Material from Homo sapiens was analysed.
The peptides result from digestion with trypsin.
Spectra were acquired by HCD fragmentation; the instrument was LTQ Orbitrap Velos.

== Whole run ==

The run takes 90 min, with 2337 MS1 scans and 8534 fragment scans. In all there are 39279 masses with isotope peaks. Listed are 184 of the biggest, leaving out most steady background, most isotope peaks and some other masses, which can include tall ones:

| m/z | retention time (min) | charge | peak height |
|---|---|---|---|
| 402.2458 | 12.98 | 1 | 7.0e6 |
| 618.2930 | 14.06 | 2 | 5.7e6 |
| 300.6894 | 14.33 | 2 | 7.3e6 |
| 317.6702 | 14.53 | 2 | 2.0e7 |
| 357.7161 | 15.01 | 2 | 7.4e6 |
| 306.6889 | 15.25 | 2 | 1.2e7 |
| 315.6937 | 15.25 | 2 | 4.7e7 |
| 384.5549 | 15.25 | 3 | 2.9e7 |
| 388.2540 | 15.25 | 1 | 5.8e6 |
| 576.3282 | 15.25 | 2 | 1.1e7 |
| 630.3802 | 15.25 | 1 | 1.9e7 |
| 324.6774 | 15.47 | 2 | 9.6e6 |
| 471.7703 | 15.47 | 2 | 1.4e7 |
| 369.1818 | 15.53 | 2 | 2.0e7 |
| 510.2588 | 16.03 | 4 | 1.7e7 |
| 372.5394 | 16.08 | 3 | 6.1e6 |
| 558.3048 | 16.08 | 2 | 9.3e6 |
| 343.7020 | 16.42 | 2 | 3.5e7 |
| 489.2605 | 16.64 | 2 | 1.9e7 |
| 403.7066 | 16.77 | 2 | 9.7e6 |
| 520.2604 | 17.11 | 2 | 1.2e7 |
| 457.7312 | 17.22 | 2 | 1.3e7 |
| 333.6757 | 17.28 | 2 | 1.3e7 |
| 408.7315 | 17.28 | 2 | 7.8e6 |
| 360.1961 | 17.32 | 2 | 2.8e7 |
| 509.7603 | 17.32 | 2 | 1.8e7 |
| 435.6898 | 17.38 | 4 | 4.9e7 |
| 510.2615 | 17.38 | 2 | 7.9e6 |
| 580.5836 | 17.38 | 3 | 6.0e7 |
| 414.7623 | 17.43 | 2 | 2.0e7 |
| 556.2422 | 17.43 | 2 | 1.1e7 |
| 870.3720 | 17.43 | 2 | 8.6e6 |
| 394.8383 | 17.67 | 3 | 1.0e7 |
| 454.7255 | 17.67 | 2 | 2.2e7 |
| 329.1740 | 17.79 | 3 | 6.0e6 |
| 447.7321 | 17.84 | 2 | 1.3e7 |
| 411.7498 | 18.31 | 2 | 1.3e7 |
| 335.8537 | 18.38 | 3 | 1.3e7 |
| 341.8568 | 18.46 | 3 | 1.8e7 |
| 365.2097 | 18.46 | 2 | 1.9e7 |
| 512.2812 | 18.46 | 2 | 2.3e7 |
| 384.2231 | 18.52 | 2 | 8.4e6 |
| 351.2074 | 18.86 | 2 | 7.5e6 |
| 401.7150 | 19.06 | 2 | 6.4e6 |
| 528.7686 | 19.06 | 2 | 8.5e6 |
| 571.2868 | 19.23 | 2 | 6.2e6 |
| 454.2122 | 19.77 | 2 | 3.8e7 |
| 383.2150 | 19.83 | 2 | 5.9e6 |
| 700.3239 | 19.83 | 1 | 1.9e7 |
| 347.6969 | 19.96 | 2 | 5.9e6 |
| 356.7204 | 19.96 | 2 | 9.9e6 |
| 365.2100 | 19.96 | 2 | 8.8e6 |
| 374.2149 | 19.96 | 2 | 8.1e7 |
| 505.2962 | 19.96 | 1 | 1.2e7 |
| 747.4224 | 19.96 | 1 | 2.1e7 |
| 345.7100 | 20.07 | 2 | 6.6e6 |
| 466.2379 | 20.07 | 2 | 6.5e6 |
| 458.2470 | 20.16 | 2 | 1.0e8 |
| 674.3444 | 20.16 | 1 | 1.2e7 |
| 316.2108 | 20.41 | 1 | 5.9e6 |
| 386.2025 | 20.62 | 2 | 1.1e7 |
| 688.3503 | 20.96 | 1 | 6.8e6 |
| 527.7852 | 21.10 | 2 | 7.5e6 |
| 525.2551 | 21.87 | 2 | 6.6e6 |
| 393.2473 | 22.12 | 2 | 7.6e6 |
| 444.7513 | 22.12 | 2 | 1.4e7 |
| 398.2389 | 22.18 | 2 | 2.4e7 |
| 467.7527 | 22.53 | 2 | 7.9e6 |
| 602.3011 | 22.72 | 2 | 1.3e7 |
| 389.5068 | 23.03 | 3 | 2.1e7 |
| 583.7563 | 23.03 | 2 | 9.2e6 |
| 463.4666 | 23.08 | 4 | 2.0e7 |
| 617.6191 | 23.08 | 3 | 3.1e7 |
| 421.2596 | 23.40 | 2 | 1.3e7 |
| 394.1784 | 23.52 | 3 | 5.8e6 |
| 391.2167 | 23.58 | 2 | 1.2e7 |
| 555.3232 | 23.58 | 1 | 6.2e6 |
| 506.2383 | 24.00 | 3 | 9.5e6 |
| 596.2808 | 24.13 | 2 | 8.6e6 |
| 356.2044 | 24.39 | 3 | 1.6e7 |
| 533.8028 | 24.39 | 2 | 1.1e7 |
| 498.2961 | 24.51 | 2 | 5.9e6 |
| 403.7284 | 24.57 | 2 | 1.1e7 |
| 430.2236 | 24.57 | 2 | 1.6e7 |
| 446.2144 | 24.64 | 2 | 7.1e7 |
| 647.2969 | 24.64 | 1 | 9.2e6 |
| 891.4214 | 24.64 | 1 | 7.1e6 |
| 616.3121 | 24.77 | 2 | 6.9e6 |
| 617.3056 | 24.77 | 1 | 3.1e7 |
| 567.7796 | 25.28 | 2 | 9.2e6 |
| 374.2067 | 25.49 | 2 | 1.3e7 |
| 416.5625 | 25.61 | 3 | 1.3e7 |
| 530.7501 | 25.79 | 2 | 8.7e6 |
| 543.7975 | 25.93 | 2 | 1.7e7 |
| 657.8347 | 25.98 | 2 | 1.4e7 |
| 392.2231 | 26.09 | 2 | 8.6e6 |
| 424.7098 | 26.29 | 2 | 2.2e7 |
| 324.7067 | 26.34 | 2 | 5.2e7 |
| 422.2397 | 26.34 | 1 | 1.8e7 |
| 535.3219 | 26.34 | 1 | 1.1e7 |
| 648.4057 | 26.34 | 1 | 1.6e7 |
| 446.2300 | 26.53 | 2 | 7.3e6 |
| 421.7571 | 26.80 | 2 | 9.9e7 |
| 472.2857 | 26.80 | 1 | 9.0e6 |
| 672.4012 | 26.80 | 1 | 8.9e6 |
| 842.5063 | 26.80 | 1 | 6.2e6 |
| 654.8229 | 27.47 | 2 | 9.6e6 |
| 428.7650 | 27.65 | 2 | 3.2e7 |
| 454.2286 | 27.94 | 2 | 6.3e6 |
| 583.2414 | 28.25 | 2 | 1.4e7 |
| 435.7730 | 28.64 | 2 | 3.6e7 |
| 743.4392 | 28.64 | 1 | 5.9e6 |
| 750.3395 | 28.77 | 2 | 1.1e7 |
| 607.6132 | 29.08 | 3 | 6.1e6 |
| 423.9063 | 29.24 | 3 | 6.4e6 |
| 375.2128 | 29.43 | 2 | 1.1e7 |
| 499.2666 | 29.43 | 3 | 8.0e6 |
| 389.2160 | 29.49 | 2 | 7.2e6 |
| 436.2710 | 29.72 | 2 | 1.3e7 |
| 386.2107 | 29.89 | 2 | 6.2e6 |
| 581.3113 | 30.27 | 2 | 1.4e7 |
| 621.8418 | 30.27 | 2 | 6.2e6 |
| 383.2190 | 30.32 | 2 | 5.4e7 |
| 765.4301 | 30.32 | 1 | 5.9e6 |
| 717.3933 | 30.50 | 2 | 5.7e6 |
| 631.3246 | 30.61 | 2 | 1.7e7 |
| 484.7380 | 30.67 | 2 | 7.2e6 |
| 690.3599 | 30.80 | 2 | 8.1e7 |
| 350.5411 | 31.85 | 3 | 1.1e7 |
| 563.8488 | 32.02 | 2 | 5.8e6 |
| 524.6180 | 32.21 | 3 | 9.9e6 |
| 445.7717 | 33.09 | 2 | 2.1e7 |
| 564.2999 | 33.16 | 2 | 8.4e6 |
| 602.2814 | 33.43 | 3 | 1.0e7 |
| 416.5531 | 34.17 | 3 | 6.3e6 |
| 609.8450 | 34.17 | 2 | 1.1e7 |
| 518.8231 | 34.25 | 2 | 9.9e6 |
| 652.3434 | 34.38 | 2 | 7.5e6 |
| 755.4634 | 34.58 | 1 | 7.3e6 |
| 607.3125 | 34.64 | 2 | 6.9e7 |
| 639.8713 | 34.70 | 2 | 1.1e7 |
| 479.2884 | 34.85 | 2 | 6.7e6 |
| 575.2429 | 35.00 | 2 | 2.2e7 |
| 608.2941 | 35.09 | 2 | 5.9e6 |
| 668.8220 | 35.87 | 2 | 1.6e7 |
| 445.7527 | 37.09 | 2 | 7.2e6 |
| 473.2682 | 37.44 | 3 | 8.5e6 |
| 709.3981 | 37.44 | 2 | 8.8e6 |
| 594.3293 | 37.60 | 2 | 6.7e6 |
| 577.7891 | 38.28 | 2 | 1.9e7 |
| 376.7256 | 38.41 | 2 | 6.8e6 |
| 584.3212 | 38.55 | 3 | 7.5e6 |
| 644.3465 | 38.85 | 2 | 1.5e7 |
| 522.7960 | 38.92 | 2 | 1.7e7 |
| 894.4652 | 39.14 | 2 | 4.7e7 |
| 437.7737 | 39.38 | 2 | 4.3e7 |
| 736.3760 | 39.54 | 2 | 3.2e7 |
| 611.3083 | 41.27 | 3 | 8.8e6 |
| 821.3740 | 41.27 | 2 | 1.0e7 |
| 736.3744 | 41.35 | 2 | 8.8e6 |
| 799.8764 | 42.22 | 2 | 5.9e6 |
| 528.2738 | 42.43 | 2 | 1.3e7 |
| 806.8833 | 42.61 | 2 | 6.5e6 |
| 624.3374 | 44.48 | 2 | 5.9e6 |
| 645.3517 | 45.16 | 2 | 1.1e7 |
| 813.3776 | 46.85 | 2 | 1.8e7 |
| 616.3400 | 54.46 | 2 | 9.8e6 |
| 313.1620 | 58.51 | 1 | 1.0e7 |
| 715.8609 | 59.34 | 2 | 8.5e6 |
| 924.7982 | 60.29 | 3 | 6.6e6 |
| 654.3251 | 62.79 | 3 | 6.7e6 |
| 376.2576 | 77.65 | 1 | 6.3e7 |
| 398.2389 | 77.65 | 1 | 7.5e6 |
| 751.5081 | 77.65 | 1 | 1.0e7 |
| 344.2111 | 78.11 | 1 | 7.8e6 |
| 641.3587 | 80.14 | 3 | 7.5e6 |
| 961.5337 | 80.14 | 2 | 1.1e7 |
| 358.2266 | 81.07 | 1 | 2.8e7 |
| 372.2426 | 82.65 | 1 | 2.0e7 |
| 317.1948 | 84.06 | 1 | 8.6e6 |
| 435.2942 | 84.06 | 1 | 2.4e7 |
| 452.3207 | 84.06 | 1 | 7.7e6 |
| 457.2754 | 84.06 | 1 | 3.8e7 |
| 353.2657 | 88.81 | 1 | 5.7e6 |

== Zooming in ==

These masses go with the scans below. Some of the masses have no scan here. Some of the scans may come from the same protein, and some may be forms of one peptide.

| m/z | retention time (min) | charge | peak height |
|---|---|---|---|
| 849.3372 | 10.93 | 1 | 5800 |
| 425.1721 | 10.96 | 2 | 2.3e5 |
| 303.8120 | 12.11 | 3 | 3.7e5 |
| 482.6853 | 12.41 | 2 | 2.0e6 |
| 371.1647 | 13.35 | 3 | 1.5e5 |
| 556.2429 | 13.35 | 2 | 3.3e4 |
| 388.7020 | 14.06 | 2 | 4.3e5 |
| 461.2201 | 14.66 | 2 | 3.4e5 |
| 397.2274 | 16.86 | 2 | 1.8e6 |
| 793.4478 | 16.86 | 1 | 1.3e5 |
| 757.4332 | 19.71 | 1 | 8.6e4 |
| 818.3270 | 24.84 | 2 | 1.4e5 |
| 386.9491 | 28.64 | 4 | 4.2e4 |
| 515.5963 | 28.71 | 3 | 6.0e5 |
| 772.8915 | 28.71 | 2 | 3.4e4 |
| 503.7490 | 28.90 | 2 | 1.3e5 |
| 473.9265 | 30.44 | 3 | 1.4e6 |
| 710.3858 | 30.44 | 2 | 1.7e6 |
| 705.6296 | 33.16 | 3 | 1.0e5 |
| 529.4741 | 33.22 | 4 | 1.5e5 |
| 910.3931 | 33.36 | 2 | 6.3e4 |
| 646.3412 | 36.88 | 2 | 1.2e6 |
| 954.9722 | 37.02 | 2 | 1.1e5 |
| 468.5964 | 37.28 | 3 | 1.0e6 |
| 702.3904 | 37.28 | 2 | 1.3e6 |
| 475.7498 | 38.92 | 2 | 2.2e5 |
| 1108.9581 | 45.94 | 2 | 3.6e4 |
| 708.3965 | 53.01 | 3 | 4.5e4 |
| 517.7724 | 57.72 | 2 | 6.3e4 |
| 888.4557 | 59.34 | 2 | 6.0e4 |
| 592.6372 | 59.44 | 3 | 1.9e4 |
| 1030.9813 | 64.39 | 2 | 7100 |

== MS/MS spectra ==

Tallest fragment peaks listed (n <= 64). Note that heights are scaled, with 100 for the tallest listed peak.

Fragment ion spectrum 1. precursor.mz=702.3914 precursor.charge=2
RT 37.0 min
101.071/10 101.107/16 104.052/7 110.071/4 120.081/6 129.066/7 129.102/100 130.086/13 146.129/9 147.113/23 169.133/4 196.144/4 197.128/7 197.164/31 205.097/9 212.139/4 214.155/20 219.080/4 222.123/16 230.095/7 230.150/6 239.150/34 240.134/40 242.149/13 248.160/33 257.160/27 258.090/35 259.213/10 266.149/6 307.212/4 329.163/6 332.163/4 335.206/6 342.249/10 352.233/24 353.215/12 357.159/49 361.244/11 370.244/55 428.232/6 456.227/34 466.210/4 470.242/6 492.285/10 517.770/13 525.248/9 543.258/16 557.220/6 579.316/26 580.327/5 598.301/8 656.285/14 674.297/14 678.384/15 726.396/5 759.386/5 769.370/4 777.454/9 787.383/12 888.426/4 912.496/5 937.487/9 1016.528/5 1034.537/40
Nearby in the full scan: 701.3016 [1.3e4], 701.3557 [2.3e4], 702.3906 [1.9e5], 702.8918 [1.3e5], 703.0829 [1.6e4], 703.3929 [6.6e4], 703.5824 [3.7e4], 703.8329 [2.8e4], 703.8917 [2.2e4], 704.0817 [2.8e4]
Best hit: KQIPC(cam)VVSMLTK
P(correct): 99%
From: Caspase-7 (CASP7, P55210)
Annotation:
immonium Q: 101.07
a1: 101.11
immonium M: 104.05
y1-H2O: 129.10
y1-NH3: 130.09
y1: 147.11
internal-QI-CO: 214.16
internal-SM: 219.08
internal-PC(cam)-CO: 230.10
y2-H2O: 230.15
b2-H2O: 239.15
b2-NH3: 240.13
internal-QI: 242.15
y2: 248.16
b2: 257.16
internal-PC(cam): 258.09
internal-SML: 332.16
a3: 342.25
b3-H2O: 352.23
b3-NH3: 353.22
internal-PC(cam)V: 357.16
y3: 361.24
b3: 370.24
internal-PC(cam)VV: 456.23
internal-IPC(cam)V: 470.24
y4: 492.29
y9²⁺: 517.77
internal-PC(cam)VVS: 543.26
y5: 579.32
internal-PC(cam)VVSM: 674.30
y6: 678.38
b6: 726.40
y7: 777.45
b8: 912.50
y8: 937.49
y9-H2O: 1016.53
y9: 1034.54

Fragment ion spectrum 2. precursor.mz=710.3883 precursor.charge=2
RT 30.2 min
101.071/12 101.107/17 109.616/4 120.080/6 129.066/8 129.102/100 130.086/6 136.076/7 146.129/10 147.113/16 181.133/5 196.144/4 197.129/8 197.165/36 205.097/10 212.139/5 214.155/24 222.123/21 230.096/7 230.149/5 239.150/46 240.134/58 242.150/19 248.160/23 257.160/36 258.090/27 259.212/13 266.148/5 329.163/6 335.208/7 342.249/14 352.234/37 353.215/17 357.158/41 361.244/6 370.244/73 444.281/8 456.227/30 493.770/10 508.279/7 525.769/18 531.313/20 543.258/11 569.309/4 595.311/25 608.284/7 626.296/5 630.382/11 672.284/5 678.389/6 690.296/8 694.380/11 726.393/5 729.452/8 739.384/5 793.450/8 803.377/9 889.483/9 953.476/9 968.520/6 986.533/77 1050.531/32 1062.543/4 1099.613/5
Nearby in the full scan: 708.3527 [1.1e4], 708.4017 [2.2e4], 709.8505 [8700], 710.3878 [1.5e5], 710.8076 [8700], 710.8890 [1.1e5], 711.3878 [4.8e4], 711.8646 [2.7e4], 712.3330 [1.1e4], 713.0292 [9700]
Compared with scan 1, this peptide measures about 15.99 Da heavier. Recurring here: that scan's b2, b3, b6, y1, y2 and y3. Shifted by that mass: that scan's y4 to 508.28, y5 to 595.31, y6 to 694.38, y7 to 793.45, y8 to 953.48.
Best hit: KQIPC(cam)VVSM(ox)LTK
P(correct): 99%
From: Caspase-7 (CASP7, P55210)
Annotation:
immonium Q: 101.07
a1: 101.11
y1-H2O: 129.10
y1-NH3: 130.09
y1: 147.11
internal-QI-CO: 214.16
internal-PC(cam)-CO: 230.10
y2-H2O: 230.15
b2-H2O: 239.15
b2-NH3: 240.13
internal-QI: 242.15
y2: 248.16
b2: 257.16
internal-PC(cam): 258.09
a3: 342.25
b3-H2O: 352.23
b3-NH3: 353.22
internal-PC(cam)V: 357.16
y3: 361.24
b3: 370.24
y4-CH4SO: 444.28
internal-PC(cam)VV: 456.23
y9-CH4SO²⁺: 493.77
y4: 508.28
y9²⁺: 525.77
y5-CH4SO: 531.31
internal-PC(cam)VVS: 543.26
y5: 595.31
y6-CH4SO: 630.38
prec-CH4SO²⁺: 678.39
internal-PC(cam)VVSM(ox): 690.30
y6: 694.38
b6: 726.39
y7-CH4SO: 729.45
y7: 793.45
y8-CH4SO: 889.48
y8: 953.48
y9-CH4SO: 986.53
y9: 1050.53
y10-CH4SO: 1099.61

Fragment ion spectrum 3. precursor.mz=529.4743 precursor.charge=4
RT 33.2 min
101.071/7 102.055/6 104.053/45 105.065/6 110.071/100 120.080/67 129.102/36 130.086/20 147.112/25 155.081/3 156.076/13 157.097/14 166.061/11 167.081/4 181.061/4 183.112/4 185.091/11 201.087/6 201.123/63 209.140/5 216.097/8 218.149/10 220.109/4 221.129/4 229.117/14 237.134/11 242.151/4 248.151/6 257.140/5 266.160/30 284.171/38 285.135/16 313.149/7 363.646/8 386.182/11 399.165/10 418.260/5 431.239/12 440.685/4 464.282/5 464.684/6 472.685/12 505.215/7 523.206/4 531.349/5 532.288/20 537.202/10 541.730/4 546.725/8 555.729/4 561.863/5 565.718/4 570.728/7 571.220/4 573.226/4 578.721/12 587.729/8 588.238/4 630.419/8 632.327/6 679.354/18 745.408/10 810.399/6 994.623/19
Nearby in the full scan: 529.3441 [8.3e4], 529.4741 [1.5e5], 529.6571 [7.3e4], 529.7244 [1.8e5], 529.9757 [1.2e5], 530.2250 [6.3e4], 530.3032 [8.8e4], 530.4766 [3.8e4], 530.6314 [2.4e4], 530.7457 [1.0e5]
Best hit: PSQM(ox)EHAM(ox)ETMMFTFHK
P(correct): 90%
Runners-up: PSQM(ox)EHAMETM(ox)MFTFHK (5%)
The peaks do not settle the modification site.
From: Protein S100-A10 (S100A10, P60903)
Annotation, assuming the first:
immonium Q: 101.07
immonium E: 102.06
immonium M: 104.05
immonium H: 110.07
immonium F: 120.08
y1-H2O: 129.10
y1-NH3: 130.09
y1: 147.11
a2: 157.10
b2-H2O: 167.08
b2: 185.09
internal-SQ: 216.10
internal-FH-CO: 257.14
y2-H2O: 266.16
y2: 284.17
internal-FH: 285.14
b3: 313.15
b6²⁺: 363.65
internal-TFH: 386.18
b7²⁺: 399.17
y3: 431.24
b8²⁺: 472.69
y16⁴⁺: 505.22
y4: 532.29
b9²⁺: 537.20
b5-H2O: 571.22
b10-H2O²⁺: 578.72
b10²⁺: 587.73
y5: 679.35
y6: 810.40

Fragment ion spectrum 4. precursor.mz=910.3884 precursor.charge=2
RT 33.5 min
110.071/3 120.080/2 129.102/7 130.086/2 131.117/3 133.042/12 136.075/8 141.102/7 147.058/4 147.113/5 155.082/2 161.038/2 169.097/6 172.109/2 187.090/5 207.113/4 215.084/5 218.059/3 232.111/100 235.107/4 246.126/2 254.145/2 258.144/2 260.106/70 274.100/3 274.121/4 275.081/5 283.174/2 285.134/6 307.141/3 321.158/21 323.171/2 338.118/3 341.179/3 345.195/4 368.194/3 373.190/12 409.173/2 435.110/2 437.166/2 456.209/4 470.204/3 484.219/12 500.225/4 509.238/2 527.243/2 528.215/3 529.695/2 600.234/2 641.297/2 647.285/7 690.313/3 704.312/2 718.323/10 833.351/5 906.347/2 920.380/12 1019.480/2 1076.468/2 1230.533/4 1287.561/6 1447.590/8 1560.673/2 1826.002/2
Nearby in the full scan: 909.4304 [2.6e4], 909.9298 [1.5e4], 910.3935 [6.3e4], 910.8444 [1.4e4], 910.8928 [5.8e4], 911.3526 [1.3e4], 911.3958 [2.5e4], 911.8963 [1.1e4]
Best hit: C(cam)VIC(cam)GGPGVSDAYYC(pam)K
P(correct): 90%
From: PHD finger-like domain-containing protein 5A (PHF5A, Q7RTV0)
Annotation:
y1-H2O: 129.10
y1-NH3: 130.09
a1: 133.04
immonium Y: 136.08
y1: 147.11
internal-GP: 155.08
internal-AY-CO: 207.11
internal-C(cam)G: 218.06
a2: 232.11
internal-AY: 235.11
internal-IC(cam)-CO: 246.13
b2: 260.11
internal-SDA: 274.10
internal-IC(cam): 274.12
internal-C(cam)GG: 275.08
y2: 321.16
internal-YC(pam): 338.12
internal-PGVS: 341.18
a3: 345.20
b3: 373.19
internal-SDAY: 437.17
internal-PGVSD: 456.21
y3: 484.22
internal-PGVSDA: 527.24
y4: 647.29
y5: 718.32
y6: 833.35
y7: 920.38
y9: 1076.47
y11: 1230.53
y12: 1287.56
y13: 1447.59
y14: 1560.67

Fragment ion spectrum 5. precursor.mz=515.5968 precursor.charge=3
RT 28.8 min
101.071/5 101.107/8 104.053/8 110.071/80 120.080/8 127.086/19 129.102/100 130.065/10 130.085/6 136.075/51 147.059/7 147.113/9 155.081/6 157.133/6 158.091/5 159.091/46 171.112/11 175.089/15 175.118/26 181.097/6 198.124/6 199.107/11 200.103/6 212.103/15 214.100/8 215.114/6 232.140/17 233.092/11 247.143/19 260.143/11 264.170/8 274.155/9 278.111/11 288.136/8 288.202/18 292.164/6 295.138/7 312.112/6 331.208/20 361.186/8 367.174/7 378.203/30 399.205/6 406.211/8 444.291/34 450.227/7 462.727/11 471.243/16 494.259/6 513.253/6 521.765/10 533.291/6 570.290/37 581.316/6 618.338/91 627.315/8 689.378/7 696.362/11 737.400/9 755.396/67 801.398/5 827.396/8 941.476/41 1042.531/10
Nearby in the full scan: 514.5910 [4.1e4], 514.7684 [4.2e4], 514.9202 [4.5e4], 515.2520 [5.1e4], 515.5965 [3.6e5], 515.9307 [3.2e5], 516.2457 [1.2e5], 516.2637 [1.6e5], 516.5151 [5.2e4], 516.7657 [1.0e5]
Best hit: KYNPTWHC(pam)IVGR
P(correct): 90%
From: Dynein light chain 1, cytoplasmic (DYNLL1, P63167) (or a close relative)
Annotation:
a1: 101.11
immonium H: 110.07
immonium Y: 136.08
y1-NH3: 158.09
immonium W: 159.09
internal-PT-CO: 171.11
y1: 175.12
internal-PT-H2O: 181.10
internal-PT: 199.11
internal-NP: 212.10
y2-NH3: 215.11
y2: 232.14
a2: 264.17
b2-H2O: 274.16
internal-YN: 278.11
internal-TW: 288.14
b2: 292.16
internal-HC(pam): 312.11
y3: 331.21
y6²⁺: 378.20
b3: 406.21
y4: 444.29
y7-NH3²⁺: 462.73
y7²⁺: 471.24
y8-NH3²⁺: 513.25
y8²⁺: 521.77
y9²⁺: 570.29
y5: 618.34
y10²⁺: 627.32
y6: 755.40
y7: 941.48
y8: 1042.53

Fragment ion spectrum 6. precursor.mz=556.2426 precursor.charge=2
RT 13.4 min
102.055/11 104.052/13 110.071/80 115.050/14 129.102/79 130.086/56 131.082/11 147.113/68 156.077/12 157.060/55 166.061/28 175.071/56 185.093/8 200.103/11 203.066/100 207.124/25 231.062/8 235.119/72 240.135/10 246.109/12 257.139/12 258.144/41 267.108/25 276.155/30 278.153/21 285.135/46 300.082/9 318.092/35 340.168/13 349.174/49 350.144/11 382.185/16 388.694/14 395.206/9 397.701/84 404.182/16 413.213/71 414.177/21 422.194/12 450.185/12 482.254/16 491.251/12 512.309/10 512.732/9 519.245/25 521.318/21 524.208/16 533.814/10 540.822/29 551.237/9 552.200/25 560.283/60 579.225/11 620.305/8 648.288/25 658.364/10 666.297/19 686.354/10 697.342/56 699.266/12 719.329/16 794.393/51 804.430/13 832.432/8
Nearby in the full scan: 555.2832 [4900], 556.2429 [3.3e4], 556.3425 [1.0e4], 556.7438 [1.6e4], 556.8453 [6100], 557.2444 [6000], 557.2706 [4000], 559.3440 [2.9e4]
Best hit: SDDPHFHEK
P(correct): 99%
From: Caspase-7 (CASP7, P55210)
Annotation:
immonium E: 102.06
immonium H: 110.07
y1-H2O: 129.10
y1-NH3: 130.09
y1: 147.11
a2: 175.07
b2: 203.07
internal-PH-CO: 207.12
internal-DD: 231.06
internal-PH: 235.12
internal-HF-CO: 257.14
y2-H2O: 258.14
internal-HE: 267.11
y2: 276.16
internal-HF: 285.14
b3-H2O: 300.08
b3: 318.09
y5-H2O²⁺: 340.17
y5²⁺: 349.17
internal-DPH: 350.14
internal-PHF: 382.19
y6-H2O²⁺: 388.69
y3-H2O: 395.21
y6²⁺: 397.70
y3: 413.21
internal-FHE: 414.18
internal-HFH: 422.19
y8²⁺: 512.73
internal-PHFH: 519.25
a5: 524.21
internal-HFHE: 551.24
b5: 552.20
y4: 560.28
internal-PHFHE: 648.29
y5: 697.34
b6: 699.27
y6: 794.39

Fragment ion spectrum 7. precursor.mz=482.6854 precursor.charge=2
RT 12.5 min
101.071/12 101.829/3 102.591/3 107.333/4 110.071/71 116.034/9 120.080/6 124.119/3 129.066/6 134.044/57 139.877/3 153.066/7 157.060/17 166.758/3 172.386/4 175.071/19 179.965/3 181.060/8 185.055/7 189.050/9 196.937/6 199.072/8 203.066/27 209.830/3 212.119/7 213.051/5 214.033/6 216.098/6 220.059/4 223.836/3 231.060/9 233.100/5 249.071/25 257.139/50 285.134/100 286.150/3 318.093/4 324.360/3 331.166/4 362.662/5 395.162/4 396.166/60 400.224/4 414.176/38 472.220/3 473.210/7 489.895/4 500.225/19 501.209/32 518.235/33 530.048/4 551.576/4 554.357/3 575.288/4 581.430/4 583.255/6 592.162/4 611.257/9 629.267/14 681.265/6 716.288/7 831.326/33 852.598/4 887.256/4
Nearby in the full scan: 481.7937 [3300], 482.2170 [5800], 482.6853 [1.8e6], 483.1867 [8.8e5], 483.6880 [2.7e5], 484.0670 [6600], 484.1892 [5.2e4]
Best hit: HFESQSDD
P(correct): 99%
From: Caspase-7 (CASP7, P55210)
Annotation:
immonium Q: 101.07
immonium H: 110.07
y1-H2O: 116.03
immonium F: 120.08
y1: 134.04
internal-SD-CO: 175.07
internal-SD-H2O: 185.06
internal-SD: 203.07
internal-SQ: 216.10
y2-H2O: 231.06
y2: 249.07
a2: 257.14
b2: 285.13
y3-H2O: 318.09
b3-H2O: 396.17
b3: 414.18
a4: 473.21
b4: 501.21
b5-H2O: 611.26
b5: 629.27
b7: 831.33

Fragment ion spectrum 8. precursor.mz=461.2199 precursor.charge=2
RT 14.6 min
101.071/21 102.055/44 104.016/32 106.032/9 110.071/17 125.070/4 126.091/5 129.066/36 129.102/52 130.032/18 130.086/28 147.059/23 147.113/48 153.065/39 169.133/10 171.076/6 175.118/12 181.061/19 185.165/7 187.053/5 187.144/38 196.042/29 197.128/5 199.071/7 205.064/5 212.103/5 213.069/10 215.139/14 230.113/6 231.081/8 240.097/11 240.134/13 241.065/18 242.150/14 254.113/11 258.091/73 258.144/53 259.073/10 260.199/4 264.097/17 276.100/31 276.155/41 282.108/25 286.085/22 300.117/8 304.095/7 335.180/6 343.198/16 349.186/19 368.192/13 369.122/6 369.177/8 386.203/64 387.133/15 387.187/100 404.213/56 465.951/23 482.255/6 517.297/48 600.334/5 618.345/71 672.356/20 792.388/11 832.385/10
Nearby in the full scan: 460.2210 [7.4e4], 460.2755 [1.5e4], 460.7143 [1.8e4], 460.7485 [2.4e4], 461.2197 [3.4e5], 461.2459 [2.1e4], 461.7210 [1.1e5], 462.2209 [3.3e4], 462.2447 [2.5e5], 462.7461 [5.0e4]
Best hit: EC(pam)TIQEK
P(correct): 90%
From: PHD finger-like domain-containing protein 5A (PHF5A, Q7RTV0)
Annotation:
immonium Q: 101.07
a1: 102.06
y1-H2O: 129.10
y1-NH3: 130.09
y1: 147.11
internal-TI-CO: 187.14
internal-TI-H2O: 197.13
internal-TI: 215.14
internal-IQ: 242.15
y2-H2O: 258.14
a2: 276.10
y2: 276.16
b2-H2O: 286.09
b2: 304.10
internal-TIQ: 343.20
y3-H2O: 386.20
b3-H2O: 387.13
y3-NH3: 387.19
y3: 404.21
y4: 517.30
y5-H2O: 600.33
y5: 618.35
y6: 792.39

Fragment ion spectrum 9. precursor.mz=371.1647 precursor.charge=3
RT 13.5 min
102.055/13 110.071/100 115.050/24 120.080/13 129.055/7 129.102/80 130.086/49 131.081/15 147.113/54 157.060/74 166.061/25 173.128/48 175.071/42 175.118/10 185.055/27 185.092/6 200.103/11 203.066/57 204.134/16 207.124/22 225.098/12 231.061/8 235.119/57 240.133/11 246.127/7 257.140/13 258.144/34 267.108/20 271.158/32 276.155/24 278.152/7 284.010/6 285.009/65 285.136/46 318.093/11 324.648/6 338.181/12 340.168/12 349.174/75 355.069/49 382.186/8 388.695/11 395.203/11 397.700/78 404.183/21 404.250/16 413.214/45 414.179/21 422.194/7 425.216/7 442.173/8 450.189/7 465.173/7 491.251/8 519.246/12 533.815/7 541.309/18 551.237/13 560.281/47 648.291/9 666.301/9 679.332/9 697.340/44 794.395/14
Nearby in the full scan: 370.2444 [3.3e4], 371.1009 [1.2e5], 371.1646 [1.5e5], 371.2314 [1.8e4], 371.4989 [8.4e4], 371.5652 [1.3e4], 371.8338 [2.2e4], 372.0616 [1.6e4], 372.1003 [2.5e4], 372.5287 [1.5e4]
The same neutral mass as scan 6, in a different charge state and at about the same time. Shared peaks include that scan's y1, y2, y3, y4, y5, y5²⁺, y6 and y6²⁺.
Best hit: SDDPHFHEK
P(correct): 99%
From: Caspase-7 (CASP7, P55210)
Annotation:
immonium E: 102.06
immonium H: 110.07
immonium F: 120.08
y1-H2O: 129.10
y1-NH3: 130.09
y1: 147.11
a2: 175.07
b2-H2O: 185.06
b2: 203.07
internal-PH-CO: 207.12
internal-DD: 231.06
internal-PH: 235.12
internal-HF-CO: 257.14
y2-H2O: 258.14
internal-HE: 267.11
y2: 276.16
internal-HF: 285.14
b3: 318.09
y5-H2O²⁺: 340.17
y5²⁺: 349.17
internal-PHF: 382.19
y6-H2O²⁺: 388.70
y3-H2O: 395.20
y6²⁺: 397.70
y3: 413.21
internal-FHE: 414.18
internal-HFH: 422.19
internal-DDPH: 465.17
internal-PHFH: 519.25
internal-HFHE: 551.24
y4: 560.28
internal-PHFHE: 648.29
y5-H2O: 679.33
y5: 697.34
y6: 794.40

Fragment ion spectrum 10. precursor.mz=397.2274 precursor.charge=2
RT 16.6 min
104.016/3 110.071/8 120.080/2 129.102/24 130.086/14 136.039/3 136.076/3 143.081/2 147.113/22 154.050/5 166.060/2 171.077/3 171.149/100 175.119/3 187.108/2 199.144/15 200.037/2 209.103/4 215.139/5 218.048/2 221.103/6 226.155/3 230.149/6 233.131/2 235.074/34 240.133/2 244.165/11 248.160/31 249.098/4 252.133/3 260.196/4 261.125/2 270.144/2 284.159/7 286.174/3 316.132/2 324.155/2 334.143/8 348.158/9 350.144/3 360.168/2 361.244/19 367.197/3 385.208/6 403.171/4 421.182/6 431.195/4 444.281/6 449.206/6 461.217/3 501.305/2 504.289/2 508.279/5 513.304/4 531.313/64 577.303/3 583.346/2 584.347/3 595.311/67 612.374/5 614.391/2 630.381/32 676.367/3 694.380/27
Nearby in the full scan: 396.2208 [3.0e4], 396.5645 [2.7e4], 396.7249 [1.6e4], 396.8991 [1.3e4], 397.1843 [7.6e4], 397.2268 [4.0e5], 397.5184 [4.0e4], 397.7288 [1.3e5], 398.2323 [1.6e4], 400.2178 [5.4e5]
Against scan 2, this peptide measures about 626.32 Da lighter. Recurring here: scan 2's y1, y2, y3, y4, y5 and y6.
Best hit: VVSM(ox)LTK
P(correct): 99%
From: Caspase-7 (CASP7, P55210)
Annotation:
y1-H2O: 129.10
y1-NH3: 130.09
y1: 147.11
a2: 171.15
internal-VS: 187.11
b2: 199.14
internal-LT: 215.14
y2-H2O: 230.15
internal-M(ox)L-CO: 233.13
internal-SM(ox): 235.07
y2: 248.16
internal-M(ox)L: 261.13
b3: 286.17
internal-VSM(ox)-H2O: 316.13
internal-VSM(ox): 334.14
internal-SM(ox)L: 348.16
y3: 361.24
y4-CH4SO: 444.28
internal-SM(ox)LT: 449.21
y4: 508.28
y5-CH4SO: 531.31
y5-H2O: 577.30
b6-CH4SO: 583.35
y5: 595.31
y6-CH4SO: 630.38
y6-H2O: 676.37
y6: 694.38

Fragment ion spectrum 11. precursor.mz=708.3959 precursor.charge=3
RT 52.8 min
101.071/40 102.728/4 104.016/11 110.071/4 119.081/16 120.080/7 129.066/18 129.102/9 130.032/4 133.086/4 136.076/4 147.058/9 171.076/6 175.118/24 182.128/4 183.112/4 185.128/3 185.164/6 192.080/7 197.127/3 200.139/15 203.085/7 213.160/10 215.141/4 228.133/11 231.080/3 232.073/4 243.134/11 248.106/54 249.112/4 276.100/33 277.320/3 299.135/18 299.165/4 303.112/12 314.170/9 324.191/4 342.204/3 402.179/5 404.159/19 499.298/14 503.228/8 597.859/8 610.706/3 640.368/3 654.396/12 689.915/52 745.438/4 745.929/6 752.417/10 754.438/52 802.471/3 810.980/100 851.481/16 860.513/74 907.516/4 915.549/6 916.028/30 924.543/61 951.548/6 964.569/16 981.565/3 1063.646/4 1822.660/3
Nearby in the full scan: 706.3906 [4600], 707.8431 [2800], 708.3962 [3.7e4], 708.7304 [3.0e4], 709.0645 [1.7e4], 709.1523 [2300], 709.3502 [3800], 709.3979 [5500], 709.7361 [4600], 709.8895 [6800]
Best hit: TC(pam)QVLEALNVLVNRPNIR
P(correct): 75%
From: Ubiquitin/ISG15-conjugating enzyme E2 L6 (UBE2L6, O14933), if the peptide is right
Annotation:
immonium Q: 101.07
y1: 175.12
internal-AL: 185.13
internal-VL-CO: 185.16
internal-QV-CO: 200.14
internal-VL: 213.16
internal-QV: 228.13
internal-LE: 243.13
a2: 248.11
b2: 276.10
internal-C(pam)Q: 303.11
internal-LEA: 314.17
internal-VLE-H2O: 324.19
internal-VLE: 342.20
internal-C(pam)QV: 402.18
b3: 404.16
y4: 499.30
b4: 503.23
y10²⁺: 597.86
y11²⁺: 654.40
y12²⁺: 689.92
y13-H2O²⁺: 745.44
y13-NH3²⁺: 745.93
y6-NH3: 752.42
y13²⁺: 754.44
y14-NH3²⁺: 802.47
y14²⁺: 810.98
y7-NH3: 851.48
y15²⁺: 860.51
y16-NH3²⁺: 916.03
y16²⁺: 924.54
y8-NH3: 964.57

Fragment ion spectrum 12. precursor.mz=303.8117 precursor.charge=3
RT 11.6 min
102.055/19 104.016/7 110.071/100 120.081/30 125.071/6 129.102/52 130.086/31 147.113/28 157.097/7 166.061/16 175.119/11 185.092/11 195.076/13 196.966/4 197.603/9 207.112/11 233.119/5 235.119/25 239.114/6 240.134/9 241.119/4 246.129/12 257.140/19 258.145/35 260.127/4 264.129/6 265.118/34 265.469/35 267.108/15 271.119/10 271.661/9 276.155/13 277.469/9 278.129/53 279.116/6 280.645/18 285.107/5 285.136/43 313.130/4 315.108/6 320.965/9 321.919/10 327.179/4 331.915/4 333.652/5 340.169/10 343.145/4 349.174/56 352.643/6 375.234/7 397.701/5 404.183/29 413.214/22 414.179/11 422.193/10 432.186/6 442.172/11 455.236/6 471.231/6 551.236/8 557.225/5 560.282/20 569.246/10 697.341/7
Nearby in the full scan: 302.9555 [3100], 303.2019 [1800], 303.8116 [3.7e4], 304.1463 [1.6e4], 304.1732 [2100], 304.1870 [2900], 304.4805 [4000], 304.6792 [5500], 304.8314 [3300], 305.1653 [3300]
Compared with scan 6, this peptide measures about 202.06 Da lighter. The peaks in common include that scan's y1, y2, y3, y4, y5, y5²⁺ and y6²⁺.
Best hit: DPHFHEK
P(correct): 99%
From: Caspase-7 (CASP7, P55210)
Annotation:
immonium E: 102.06
immonium H: 110.07
immonium F: 120.08
y1-H2O: 129.10
y1-NH3: 130.09
y1: 147.11
a2: 185.09
b2-H2O: 195.08
y3²⁺: 207.11
y5³⁺: 233.12
internal-PH: 235.12
internal-HE-CO: 239.11
internal-HF-CO: 257.14
y2-H2O: 258.15
y6³⁺: 265.47
internal-HE: 267.11
y2: 276.16
y4²⁺: 280.65
internal-HF: 285.14
y5-H2O²⁺: 340.17
y5²⁺: 349.17
y6²⁺: 397.70
y3: 413.21
internal-FHE: 414.18
internal-HFH: 422.19
internal-HFHE: 551.24
y4: 560.28
y5: 697.34

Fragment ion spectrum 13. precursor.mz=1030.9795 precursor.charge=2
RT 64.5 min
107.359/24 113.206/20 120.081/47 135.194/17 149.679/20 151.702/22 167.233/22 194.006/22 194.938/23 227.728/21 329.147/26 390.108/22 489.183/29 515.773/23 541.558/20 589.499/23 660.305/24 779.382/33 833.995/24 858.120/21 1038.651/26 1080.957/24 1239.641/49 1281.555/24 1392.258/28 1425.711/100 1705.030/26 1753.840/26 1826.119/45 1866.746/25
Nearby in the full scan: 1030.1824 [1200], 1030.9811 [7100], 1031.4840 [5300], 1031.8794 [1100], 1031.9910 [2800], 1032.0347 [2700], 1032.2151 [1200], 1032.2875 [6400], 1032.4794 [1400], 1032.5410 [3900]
Best hit: FC(cam)DNVWTFVLNDVEFR
P(correct): 90%
From: Transcription initiation factor IIA subunit 2 (GTF2A2, P52657)
Annotation:
immonium F: 120.08
internal-DNV: 329.15
internal-C(cam)DN: 390.11
y6: 779.38
y10: 1239.64
y11: 1425.71
y14: 1753.84

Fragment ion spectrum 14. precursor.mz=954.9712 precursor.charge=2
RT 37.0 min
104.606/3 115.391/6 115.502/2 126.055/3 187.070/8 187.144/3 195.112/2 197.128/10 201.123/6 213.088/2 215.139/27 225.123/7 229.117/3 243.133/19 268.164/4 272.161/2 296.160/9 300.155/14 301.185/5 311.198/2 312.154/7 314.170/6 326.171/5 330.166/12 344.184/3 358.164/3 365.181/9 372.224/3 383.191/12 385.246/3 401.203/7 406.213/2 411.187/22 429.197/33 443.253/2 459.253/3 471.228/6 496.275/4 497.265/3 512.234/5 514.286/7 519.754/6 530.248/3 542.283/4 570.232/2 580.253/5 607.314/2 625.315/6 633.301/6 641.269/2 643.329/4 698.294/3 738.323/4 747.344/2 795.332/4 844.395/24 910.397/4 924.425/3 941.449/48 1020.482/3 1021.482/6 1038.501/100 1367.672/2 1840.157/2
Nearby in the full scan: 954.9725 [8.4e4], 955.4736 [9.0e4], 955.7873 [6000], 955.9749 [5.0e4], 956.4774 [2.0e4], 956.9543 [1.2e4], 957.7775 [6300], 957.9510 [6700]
Best hit: ELADITLDPPPNC(pam)SAGPK
P(correct): 90%
From: Ubiquitin-conjugating enzyme E2 E1 (UBE2E1, P51965)
Annotation:
internal-AD: 187.07
internal-PP: 195.11
internal-DI-CO: 201.12
internal-DP: 213.09
a2: 215.14
b2-H2O: 225.12
internal-DI: 229.12
b2: 243.13
b3-H2O: 296.16
internal-LAD: 300.16
y3: 301.19
internal-DIT-H2O: 312.15
b3: 314.17
internal-LDP: 326.17
internal-DIT: 330.17
y4: 372.22
a4: 401.20
b4-H2O: 411.19
b4: 429.20
y5: 459.25
y9²⁺: 471.23
a5: 514.29
y10²⁺: 519.75
b5: 542.28
internal-PPNC(pam)S: 570.23
internal-PPPNC(pam): 580.25
b6-H2O: 625.32
y6: 633.30
internal-PPNC(pam)SA: 641.27
b6: 643.33
y7: 747.34
y8: 844.40
y9-NH3: 924.43
y9: 941.45
y10-H2O: 1020.48
y10-NH3: 1021.48
y10: 1038.50

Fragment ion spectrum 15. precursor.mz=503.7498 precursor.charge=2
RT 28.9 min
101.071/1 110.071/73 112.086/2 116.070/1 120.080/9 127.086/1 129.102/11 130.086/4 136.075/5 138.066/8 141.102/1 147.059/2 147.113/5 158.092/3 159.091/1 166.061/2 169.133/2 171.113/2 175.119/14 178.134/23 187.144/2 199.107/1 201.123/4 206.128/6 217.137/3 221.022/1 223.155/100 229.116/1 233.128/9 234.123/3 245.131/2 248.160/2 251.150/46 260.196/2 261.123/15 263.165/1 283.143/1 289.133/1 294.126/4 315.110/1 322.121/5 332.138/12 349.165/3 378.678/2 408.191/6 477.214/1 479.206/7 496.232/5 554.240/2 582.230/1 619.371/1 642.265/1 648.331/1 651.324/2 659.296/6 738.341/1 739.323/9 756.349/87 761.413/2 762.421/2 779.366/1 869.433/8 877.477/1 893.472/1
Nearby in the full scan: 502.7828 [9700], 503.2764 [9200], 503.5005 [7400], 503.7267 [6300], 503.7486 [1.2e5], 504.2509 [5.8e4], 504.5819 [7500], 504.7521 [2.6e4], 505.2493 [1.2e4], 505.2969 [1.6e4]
Best hit: HLPYFC(pam)R
P(correct): 90%
From: Riboflavin kinase (RFK, Q969G6)
Annotation:
immonium H: 110.07
immonium R-NH3: 112.09
immonium F: 120.08
immonium Y: 136.08
y1-NH3: 158.09
y1: 175.12
a2: 223.16
internal-PY-CO: 233.13
b2: 251.15
internal-PY: 261.12
internal-FC(pam)-CO: 294.13
internal-FC(pam): 322.12
y2-NH3: 332.14
y2: 349.17
y5²⁺: 378.68
internal-PYF: 408.19
y3-NH3: 479.21
y3: 496.23
y4-NH3: 642.27
y4: 659.30
y5-NH3: 739.32
y5: 756.35
y6: 869.43

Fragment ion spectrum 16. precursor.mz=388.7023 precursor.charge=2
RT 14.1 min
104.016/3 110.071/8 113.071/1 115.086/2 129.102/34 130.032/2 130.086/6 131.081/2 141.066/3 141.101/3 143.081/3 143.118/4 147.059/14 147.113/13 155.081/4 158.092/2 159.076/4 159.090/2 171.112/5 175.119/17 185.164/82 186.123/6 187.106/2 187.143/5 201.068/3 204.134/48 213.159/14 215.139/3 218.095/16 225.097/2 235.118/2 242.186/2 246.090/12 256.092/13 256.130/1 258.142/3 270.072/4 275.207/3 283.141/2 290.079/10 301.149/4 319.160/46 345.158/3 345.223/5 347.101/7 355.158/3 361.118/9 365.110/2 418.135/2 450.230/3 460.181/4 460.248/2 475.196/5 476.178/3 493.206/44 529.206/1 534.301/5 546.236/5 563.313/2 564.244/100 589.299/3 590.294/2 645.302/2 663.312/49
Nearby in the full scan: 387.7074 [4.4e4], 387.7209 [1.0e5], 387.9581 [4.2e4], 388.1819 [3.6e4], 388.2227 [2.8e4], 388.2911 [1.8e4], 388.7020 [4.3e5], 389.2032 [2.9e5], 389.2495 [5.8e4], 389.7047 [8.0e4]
Best hit: IVAC(pam)DGK
P(correct): 90%
From: Transcription initiation factor IIA subunit 2 (GTF2A2, P52657)
Annotation:
y1-H2O: 129.10
y1-NH3: 130.09
internal-VA-CO: 143.12
y1: 147.11
internal-VA: 171.11
a2: 185.16
y2-H2O: 186.12
y2-NH3: 187.11
y2: 204.13
b2: 213.16
internal-AC(pam)-CO: 218.10
internal-AC(pam): 246.09
internal-C(pam)D: 290.08
y3-H2O: 301.15
y3: 319.16
internal-VAC(pam): 345.16
internal-C(pam)DG: 347.10
internal-AC(pam)D: 361.12
internal-AC(pam)DG: 418.14
y4-H2O: 475.20
y4-NH3: 476.18
y4: 493.21
y5-H2O: 546.24
y5: 564.24
y6-H2O: 645.30
y6: 663.31

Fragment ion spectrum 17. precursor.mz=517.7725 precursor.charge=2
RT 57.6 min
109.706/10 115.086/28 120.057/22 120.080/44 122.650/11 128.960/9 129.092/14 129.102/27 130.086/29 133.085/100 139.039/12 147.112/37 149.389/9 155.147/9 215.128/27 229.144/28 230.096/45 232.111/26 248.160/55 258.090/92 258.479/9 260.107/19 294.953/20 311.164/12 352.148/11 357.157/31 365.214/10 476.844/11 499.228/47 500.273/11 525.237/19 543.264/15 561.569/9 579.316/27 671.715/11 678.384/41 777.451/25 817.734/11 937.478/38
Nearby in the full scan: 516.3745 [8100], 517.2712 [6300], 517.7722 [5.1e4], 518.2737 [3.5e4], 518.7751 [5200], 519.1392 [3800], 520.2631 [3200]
Against scan 1, this peptide measures about 369.24 Da lighter. Recurring here: scan 1's y1, y2, y5, y6, y7 and y8. Moved by the same mass: scan 1's b6 to 357.16 (b3 here).
Best hit: PC(cam)VVSMLTK
P(correct): 99%
From: Caspase-7 (CASP7, P55210)
Annotation:
y1-H2O: 129.10
y1-NH3: 130.09
y1: 147.11
a2: 230.10
internal-C(cam)V-CO: 232.11
y2: 248.16
b2: 258.09
internal-C(cam)V: 260.11
b3: 357.16
y5: 579.32
y6: 678.38
y7: 777.45
y8: 937.48

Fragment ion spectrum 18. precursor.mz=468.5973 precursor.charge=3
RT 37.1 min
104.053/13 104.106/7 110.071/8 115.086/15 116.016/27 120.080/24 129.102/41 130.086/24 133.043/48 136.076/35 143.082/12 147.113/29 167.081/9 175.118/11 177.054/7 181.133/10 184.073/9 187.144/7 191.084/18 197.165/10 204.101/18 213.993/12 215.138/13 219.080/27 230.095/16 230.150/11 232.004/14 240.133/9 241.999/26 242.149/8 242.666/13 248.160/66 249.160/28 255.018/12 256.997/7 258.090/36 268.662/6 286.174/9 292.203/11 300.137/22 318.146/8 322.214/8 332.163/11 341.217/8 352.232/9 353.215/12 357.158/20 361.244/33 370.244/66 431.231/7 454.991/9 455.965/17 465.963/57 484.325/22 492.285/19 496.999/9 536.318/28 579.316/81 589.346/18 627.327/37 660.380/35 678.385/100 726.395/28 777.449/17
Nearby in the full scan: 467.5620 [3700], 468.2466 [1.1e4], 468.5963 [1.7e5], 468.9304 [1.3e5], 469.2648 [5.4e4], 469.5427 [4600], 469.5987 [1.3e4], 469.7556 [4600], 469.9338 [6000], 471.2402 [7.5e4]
Same neutral mass as scan 1, in a different charge state and at about the same time. Shared peaks include scan 1's b6, y1, y2, y3, y4, y5, y6 and y7.
Best hit: KQIPC(cam)VVSMLTK
P(correct): 99%
From: Caspase-7 (CASP7, P55210)
Annotation:
immonium M: 104.05
b2-H2O²⁺: 120.08
y1-H2O: 129.10
y1-NH3: 130.09
immonium C(cam): 133.04
y1: 147.11
internal-LT-CO: 187.14
internal-SM-CO: 191.08
internal-LT: 215.14
internal-SM: 219.08
internal-PC(cam)-CO: 230.10
y2-H2O: 230.15
b2-NH3: 240.13
internal-QI: 242.15
y2: 248.16
internal-PC(cam): 258.09
internal-VVS: 286.17
internal-VSM-H2O: 300.14
internal-VSM: 318.15
internal-SML: 332.16
b3-H2O: 352.23
b3-NH3: 353.22
internal-PC(cam)V: 357.16
y3: 361.24
b3: 370.24
internal-VSML: 431.23
y4: 492.29
y5: 579.32
b5: 627.33
y6-H2O: 660.38
y6: 678.39
b6: 726.40
y7: 777.45

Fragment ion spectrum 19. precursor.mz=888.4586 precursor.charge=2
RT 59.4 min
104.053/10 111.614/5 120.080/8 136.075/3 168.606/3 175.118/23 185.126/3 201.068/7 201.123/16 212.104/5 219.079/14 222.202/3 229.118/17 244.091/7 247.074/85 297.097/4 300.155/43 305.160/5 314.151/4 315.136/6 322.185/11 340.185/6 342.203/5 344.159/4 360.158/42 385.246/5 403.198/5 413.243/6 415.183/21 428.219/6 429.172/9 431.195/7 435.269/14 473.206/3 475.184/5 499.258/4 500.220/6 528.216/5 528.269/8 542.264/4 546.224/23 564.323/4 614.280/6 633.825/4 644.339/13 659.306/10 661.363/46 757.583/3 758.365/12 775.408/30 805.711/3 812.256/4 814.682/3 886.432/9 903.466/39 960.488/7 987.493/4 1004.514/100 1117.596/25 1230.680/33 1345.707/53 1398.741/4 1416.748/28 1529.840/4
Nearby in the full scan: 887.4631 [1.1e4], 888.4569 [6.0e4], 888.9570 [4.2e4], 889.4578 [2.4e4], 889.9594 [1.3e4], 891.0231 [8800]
Best hit: MDLADLLTQNPELFR
P(correct): 99%
From: Ubiquitin/ISG15-conjugating enzyme E2 L6 (UBE2L6, O14933)
Annotation:
immonium M: 104.05
immonium F: 120.08
y1: 175.12
internal-LA: 185.13
internal-DL-CO: 201.12
internal-NP: 212.10
a2: 219.08
internal-DL: 229.12
b2: 247.07
internal-DLA: 300.16
y2-NH3: 305.16
y2: 322.19
internal-PEL: 340.19
internal-DLL: 342.20
b3: 360.16
a4: 403.20
internal-DLAD: 415.18
b4: 431.20
y3: 435.27
b5-H2O: 528.22
b5: 546.22
y5-NH3: 644.34
b6: 659.31
y5: 661.36
y6: 775.41
y7-NH3: 886.43
y7: 903.47
y8-NH3: 987.49
y8: 1004.51
y9: 1117.60
y10: 1230.68
y11: 1345.71
y12-H2O: 1398.74
y12: 1416.75
y13: 1529.84

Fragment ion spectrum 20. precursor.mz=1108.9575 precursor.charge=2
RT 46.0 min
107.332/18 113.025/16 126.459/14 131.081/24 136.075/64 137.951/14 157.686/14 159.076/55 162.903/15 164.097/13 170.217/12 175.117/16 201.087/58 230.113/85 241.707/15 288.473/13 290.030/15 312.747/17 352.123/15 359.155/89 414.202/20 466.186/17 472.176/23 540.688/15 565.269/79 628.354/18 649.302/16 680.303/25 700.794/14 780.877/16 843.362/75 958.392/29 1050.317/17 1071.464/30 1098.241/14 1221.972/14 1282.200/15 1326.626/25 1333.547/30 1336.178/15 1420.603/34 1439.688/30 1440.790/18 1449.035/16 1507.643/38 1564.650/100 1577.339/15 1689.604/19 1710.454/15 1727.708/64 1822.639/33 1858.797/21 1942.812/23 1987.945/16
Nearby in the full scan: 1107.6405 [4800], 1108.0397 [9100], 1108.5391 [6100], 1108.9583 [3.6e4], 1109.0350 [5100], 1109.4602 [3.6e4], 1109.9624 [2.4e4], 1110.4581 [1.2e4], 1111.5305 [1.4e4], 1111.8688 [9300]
Best hit: SAAEMYGSSFDLDYDFQRD
P(correct): 99%
From: a variant or close relative of Heterogeneous nuclear ribonucleoproteins C1/C2 (HNRNPC, P07910)
Annotation:
a2: 131.08
immonium Y: 136.08
b2: 159.08
internal-AE: 201.09
b3: 230.11
b4: 359.16
y4: 565.27
y5: 680.30
y6: 843.36
y7: 958.39
y8: 1071.46
y10: 1333.55
y11: 1420.60
y12: 1507.64
y13: 1564.65
y14: 1727.71

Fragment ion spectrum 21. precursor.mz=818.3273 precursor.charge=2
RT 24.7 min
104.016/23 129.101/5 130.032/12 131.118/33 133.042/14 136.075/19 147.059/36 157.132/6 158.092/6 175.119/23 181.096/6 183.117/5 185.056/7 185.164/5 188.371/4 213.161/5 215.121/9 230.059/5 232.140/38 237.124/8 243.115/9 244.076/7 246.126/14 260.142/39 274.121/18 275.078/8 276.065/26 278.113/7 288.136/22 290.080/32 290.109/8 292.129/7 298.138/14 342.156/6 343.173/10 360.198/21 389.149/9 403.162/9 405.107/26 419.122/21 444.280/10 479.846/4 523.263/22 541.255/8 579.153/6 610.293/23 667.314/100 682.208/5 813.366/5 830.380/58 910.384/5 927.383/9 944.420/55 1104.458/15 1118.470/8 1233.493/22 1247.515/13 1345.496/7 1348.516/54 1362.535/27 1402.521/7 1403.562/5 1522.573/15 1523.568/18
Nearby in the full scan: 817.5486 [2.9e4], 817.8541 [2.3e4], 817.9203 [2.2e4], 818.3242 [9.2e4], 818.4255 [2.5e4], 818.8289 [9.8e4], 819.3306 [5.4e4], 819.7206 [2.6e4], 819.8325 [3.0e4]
Best hit: IC(pam)DEC(cam)NYGSYQGR
P(correct): 90%
From: PHD finger-like domain-containing protein 5A (PHF5A, Q7RTV0)
Annotation:
immonium C(cam): 133.04
immonium Y: 136.08
y1-NH3: 158.09
y1: 175.12
y2: 232.14
a2: 260.14
internal-C(cam)N: 275.08
internal-NY: 278.11
b2: 288.14
internal-C(pam)D: 290.08
internal-YQ: 292.13
y3-NH3: 343.17
y3: 360.20
b3: 403.16
internal-DEC(cam): 405.11
internal-C(pam)DE: 419.12
y4: 523.26
internal-C(pam)DEC(cam): 579.15
y5: 610.29
y6: 667.31
y7: 830.38
y8: 944.42
y9: 1104.46
y10: 1233.49
y11: 1348.52
y12: 1522.57
y12+i: 1523.57

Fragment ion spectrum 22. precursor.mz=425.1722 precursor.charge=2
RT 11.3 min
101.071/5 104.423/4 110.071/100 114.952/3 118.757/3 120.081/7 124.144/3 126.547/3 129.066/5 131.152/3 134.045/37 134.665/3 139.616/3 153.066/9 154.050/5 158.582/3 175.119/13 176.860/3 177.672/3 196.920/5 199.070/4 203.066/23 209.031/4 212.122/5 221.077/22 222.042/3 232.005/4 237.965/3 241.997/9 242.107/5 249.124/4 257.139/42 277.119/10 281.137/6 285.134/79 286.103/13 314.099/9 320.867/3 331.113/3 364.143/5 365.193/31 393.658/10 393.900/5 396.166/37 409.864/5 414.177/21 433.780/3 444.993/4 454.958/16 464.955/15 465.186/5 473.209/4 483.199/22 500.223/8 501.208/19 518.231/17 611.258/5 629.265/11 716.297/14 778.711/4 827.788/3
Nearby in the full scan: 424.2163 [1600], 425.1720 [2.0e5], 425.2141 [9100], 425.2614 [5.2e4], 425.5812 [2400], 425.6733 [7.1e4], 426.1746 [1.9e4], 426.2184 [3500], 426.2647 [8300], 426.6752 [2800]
Against scan 7, this peptide measures about 115.03 Da lighter. Shared peaks include that scan's b2, b3, b4, b5 and y1. Moved by the same mass: that scan's b7 to 716.30 (b6 here).
Best hit: HFESQSD
P(correct): 95%
From: Caspase-7 (CASP7, P55210)
Annotation:
immonium Q: 101.07
immonium H: 110.07
immonium F: 120.08
y1: 134.05
y2-H2O: 203.07
y2: 221.08
internal-FE-CO: 249.12
a2: 257.14
internal-FE: 277.12
b2: 285.13
b3-H2O: 396.17
b3: 414.18
b4-H2O: 483.20
b4: 501.21
b5-H2O: 611.26
b5: 629.27
b6: 716.30

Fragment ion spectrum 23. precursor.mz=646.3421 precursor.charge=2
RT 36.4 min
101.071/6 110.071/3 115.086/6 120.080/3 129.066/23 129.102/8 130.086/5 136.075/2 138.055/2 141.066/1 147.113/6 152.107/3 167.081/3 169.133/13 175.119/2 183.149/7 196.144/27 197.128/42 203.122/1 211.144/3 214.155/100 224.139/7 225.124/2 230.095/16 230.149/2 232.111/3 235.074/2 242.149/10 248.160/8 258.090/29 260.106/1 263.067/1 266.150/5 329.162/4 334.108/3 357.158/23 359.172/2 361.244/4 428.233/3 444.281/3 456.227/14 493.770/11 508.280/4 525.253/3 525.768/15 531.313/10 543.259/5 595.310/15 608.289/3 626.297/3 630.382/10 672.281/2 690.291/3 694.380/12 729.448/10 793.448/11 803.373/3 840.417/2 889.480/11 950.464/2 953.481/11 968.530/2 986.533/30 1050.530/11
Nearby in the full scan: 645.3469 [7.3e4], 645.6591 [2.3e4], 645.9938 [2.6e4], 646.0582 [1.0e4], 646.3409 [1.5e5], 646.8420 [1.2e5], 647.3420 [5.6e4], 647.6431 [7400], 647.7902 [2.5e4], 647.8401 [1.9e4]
Compared with scan 2, the neutral mass is about 128.09 Da lighter. The peaks in common include that scan's y3, y4, y5, y6, y7, y8, y9 and y9²⁺. Shifted by that mass: that scan's b3 to 242.15 (b2 here).
Best hit: QIPC(cam)VVSM(ox)LTK
P(correct): 99%
From: Caspase-7 (CASP7, P55210)
Annotation:
a1: 101.07
y1-H2O: 129.10
y1-NH3: 130.09
y1: 147.11
a2: 214.16
b2-H2O: 224.14
b2-NH3: 225.12
y2-H2O: 230.15
b2: 242.15
y2: 248.16
internal-PC(cam)V: 357.16
internal-C(cam)VV: 359.17
y3: 361.24
y4-CH4SO: 444.28
internal-PC(cam)VV: 456.23
y9-CH4SO²⁺: 493.77
y4: 508.28
y9²⁺: 525.77
y5-CH4SO: 531.31
internal-PC(cam)VVS: 543.26
y5: 595.31
y6-CH4SO: 630.38
internal-PC(cam)VVSM(ox): 690.29
y6: 694.38
y7-CH4SO: 729.45
y7: 793.45
y8-CH4SO: 889.48
y8: 953.48
y9-CH4SO: 986.53
y9: 1050.53

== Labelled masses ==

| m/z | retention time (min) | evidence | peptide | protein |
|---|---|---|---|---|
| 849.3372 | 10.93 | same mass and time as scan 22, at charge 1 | HFESQSD | CASP7 |
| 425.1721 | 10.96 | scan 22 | HFESQSD | CASP7 |
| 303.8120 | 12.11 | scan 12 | DPHFHEK | CASP7 |
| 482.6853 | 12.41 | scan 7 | HFESQSDD | CASP7 |
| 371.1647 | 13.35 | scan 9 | SDDPHFHEK | CASP7 |
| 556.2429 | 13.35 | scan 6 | SDDPHFHEK | CASP7 |
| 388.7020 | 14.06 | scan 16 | IVAC(pam)DGK | GTF2A2 |
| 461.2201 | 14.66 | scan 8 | EC(pam)TIQEK | PHF5A |
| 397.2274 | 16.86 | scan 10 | VVSM(ox)LTK | CASP7 |
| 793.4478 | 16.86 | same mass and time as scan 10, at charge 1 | VVSM(ox)LTK | CASP7 |
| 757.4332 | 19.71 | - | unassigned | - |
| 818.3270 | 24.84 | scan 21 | IC(pam)DEC(cam)NYGSYQGR | PHF5A |
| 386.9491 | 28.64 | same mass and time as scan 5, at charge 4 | KYNPTWHC(pam)IVGR | DYNLL1 (or a close relative) |
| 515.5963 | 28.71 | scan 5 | KYNPTWHC(pam)IVGR | DYNLL1 (or a close relative) |
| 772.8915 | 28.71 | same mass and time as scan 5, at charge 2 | KYNPTWHC(pam)IVGR | DYNLL1 (or a close relative) |
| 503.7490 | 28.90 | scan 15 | HLPYFC(pam)R | RFK |
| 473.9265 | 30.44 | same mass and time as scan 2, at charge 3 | KQIPC(cam)VVSM(ox)LTK | CASP7 |
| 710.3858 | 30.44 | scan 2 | KQIPC(cam)VVSM(ox)LTK | CASP7 |
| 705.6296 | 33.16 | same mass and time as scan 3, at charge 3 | PSQM(ox)EHAM(ox)ETMMFTFHK (site uncertain) | S100A10 |
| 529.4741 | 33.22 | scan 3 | PSQM(ox)EHAM(ox)ETMMFTFHK (site uncertain) | S100A10 |
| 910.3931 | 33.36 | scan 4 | C(cam)VIC(cam)GGPGVSDAYYC(pam)K | PHF5A |
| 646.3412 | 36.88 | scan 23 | QIPC(cam)VVSM(ox)LTK | CASP7 |
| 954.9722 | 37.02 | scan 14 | ELADITLDPPPNC(pam)SAGPK | UBE2E1 |
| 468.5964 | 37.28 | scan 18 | KQIPC(cam)VVSMLTK | CASP7 |
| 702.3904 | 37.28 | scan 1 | KQIPC(cam)VVSMLTK | CASP7 |
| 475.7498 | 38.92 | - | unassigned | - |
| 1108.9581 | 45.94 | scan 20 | SAAEMYGSSFDLDYDFQRD | a variant or close relative of HNRNPC |
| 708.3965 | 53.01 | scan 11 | TC(pam)QVLEALNVLVNRPNIR (uncertain) | UBE2L6, if the peptide is right |
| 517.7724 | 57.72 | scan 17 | PC(cam)VVSMLTK | CASP7 |
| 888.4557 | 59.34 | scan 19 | MDLADLLTQNPELFR | UBE2L6 |
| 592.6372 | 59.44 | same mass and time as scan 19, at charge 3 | MDLADLLTQNPELFR | UBE2L6 |
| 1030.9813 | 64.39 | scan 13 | FC(cam)DNVWTFVLNDVEFR | GTF2A2 |

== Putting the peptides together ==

- Scans 1, 2, 6, 7, 9, 10, 12, 17, 18, 22 and 23: 8 peptides of Caspase-7 (CASP7, P55210). These scans cover residues 272-297 of its 303 residues.
- Scans 4, 8 and 21: 3 peptides of PHD finger-like domain-containing protein 5A (PHF5A, Q7RTV0). These scans cover residues 45-80 of its 110 residues.
- Scans 13 and 16: 2 peptides of Transcription initiation factor IIA subunit 2 (GTF2A2, P52657). These scans cover residues 67-82 and 95-101 of its 109 residues.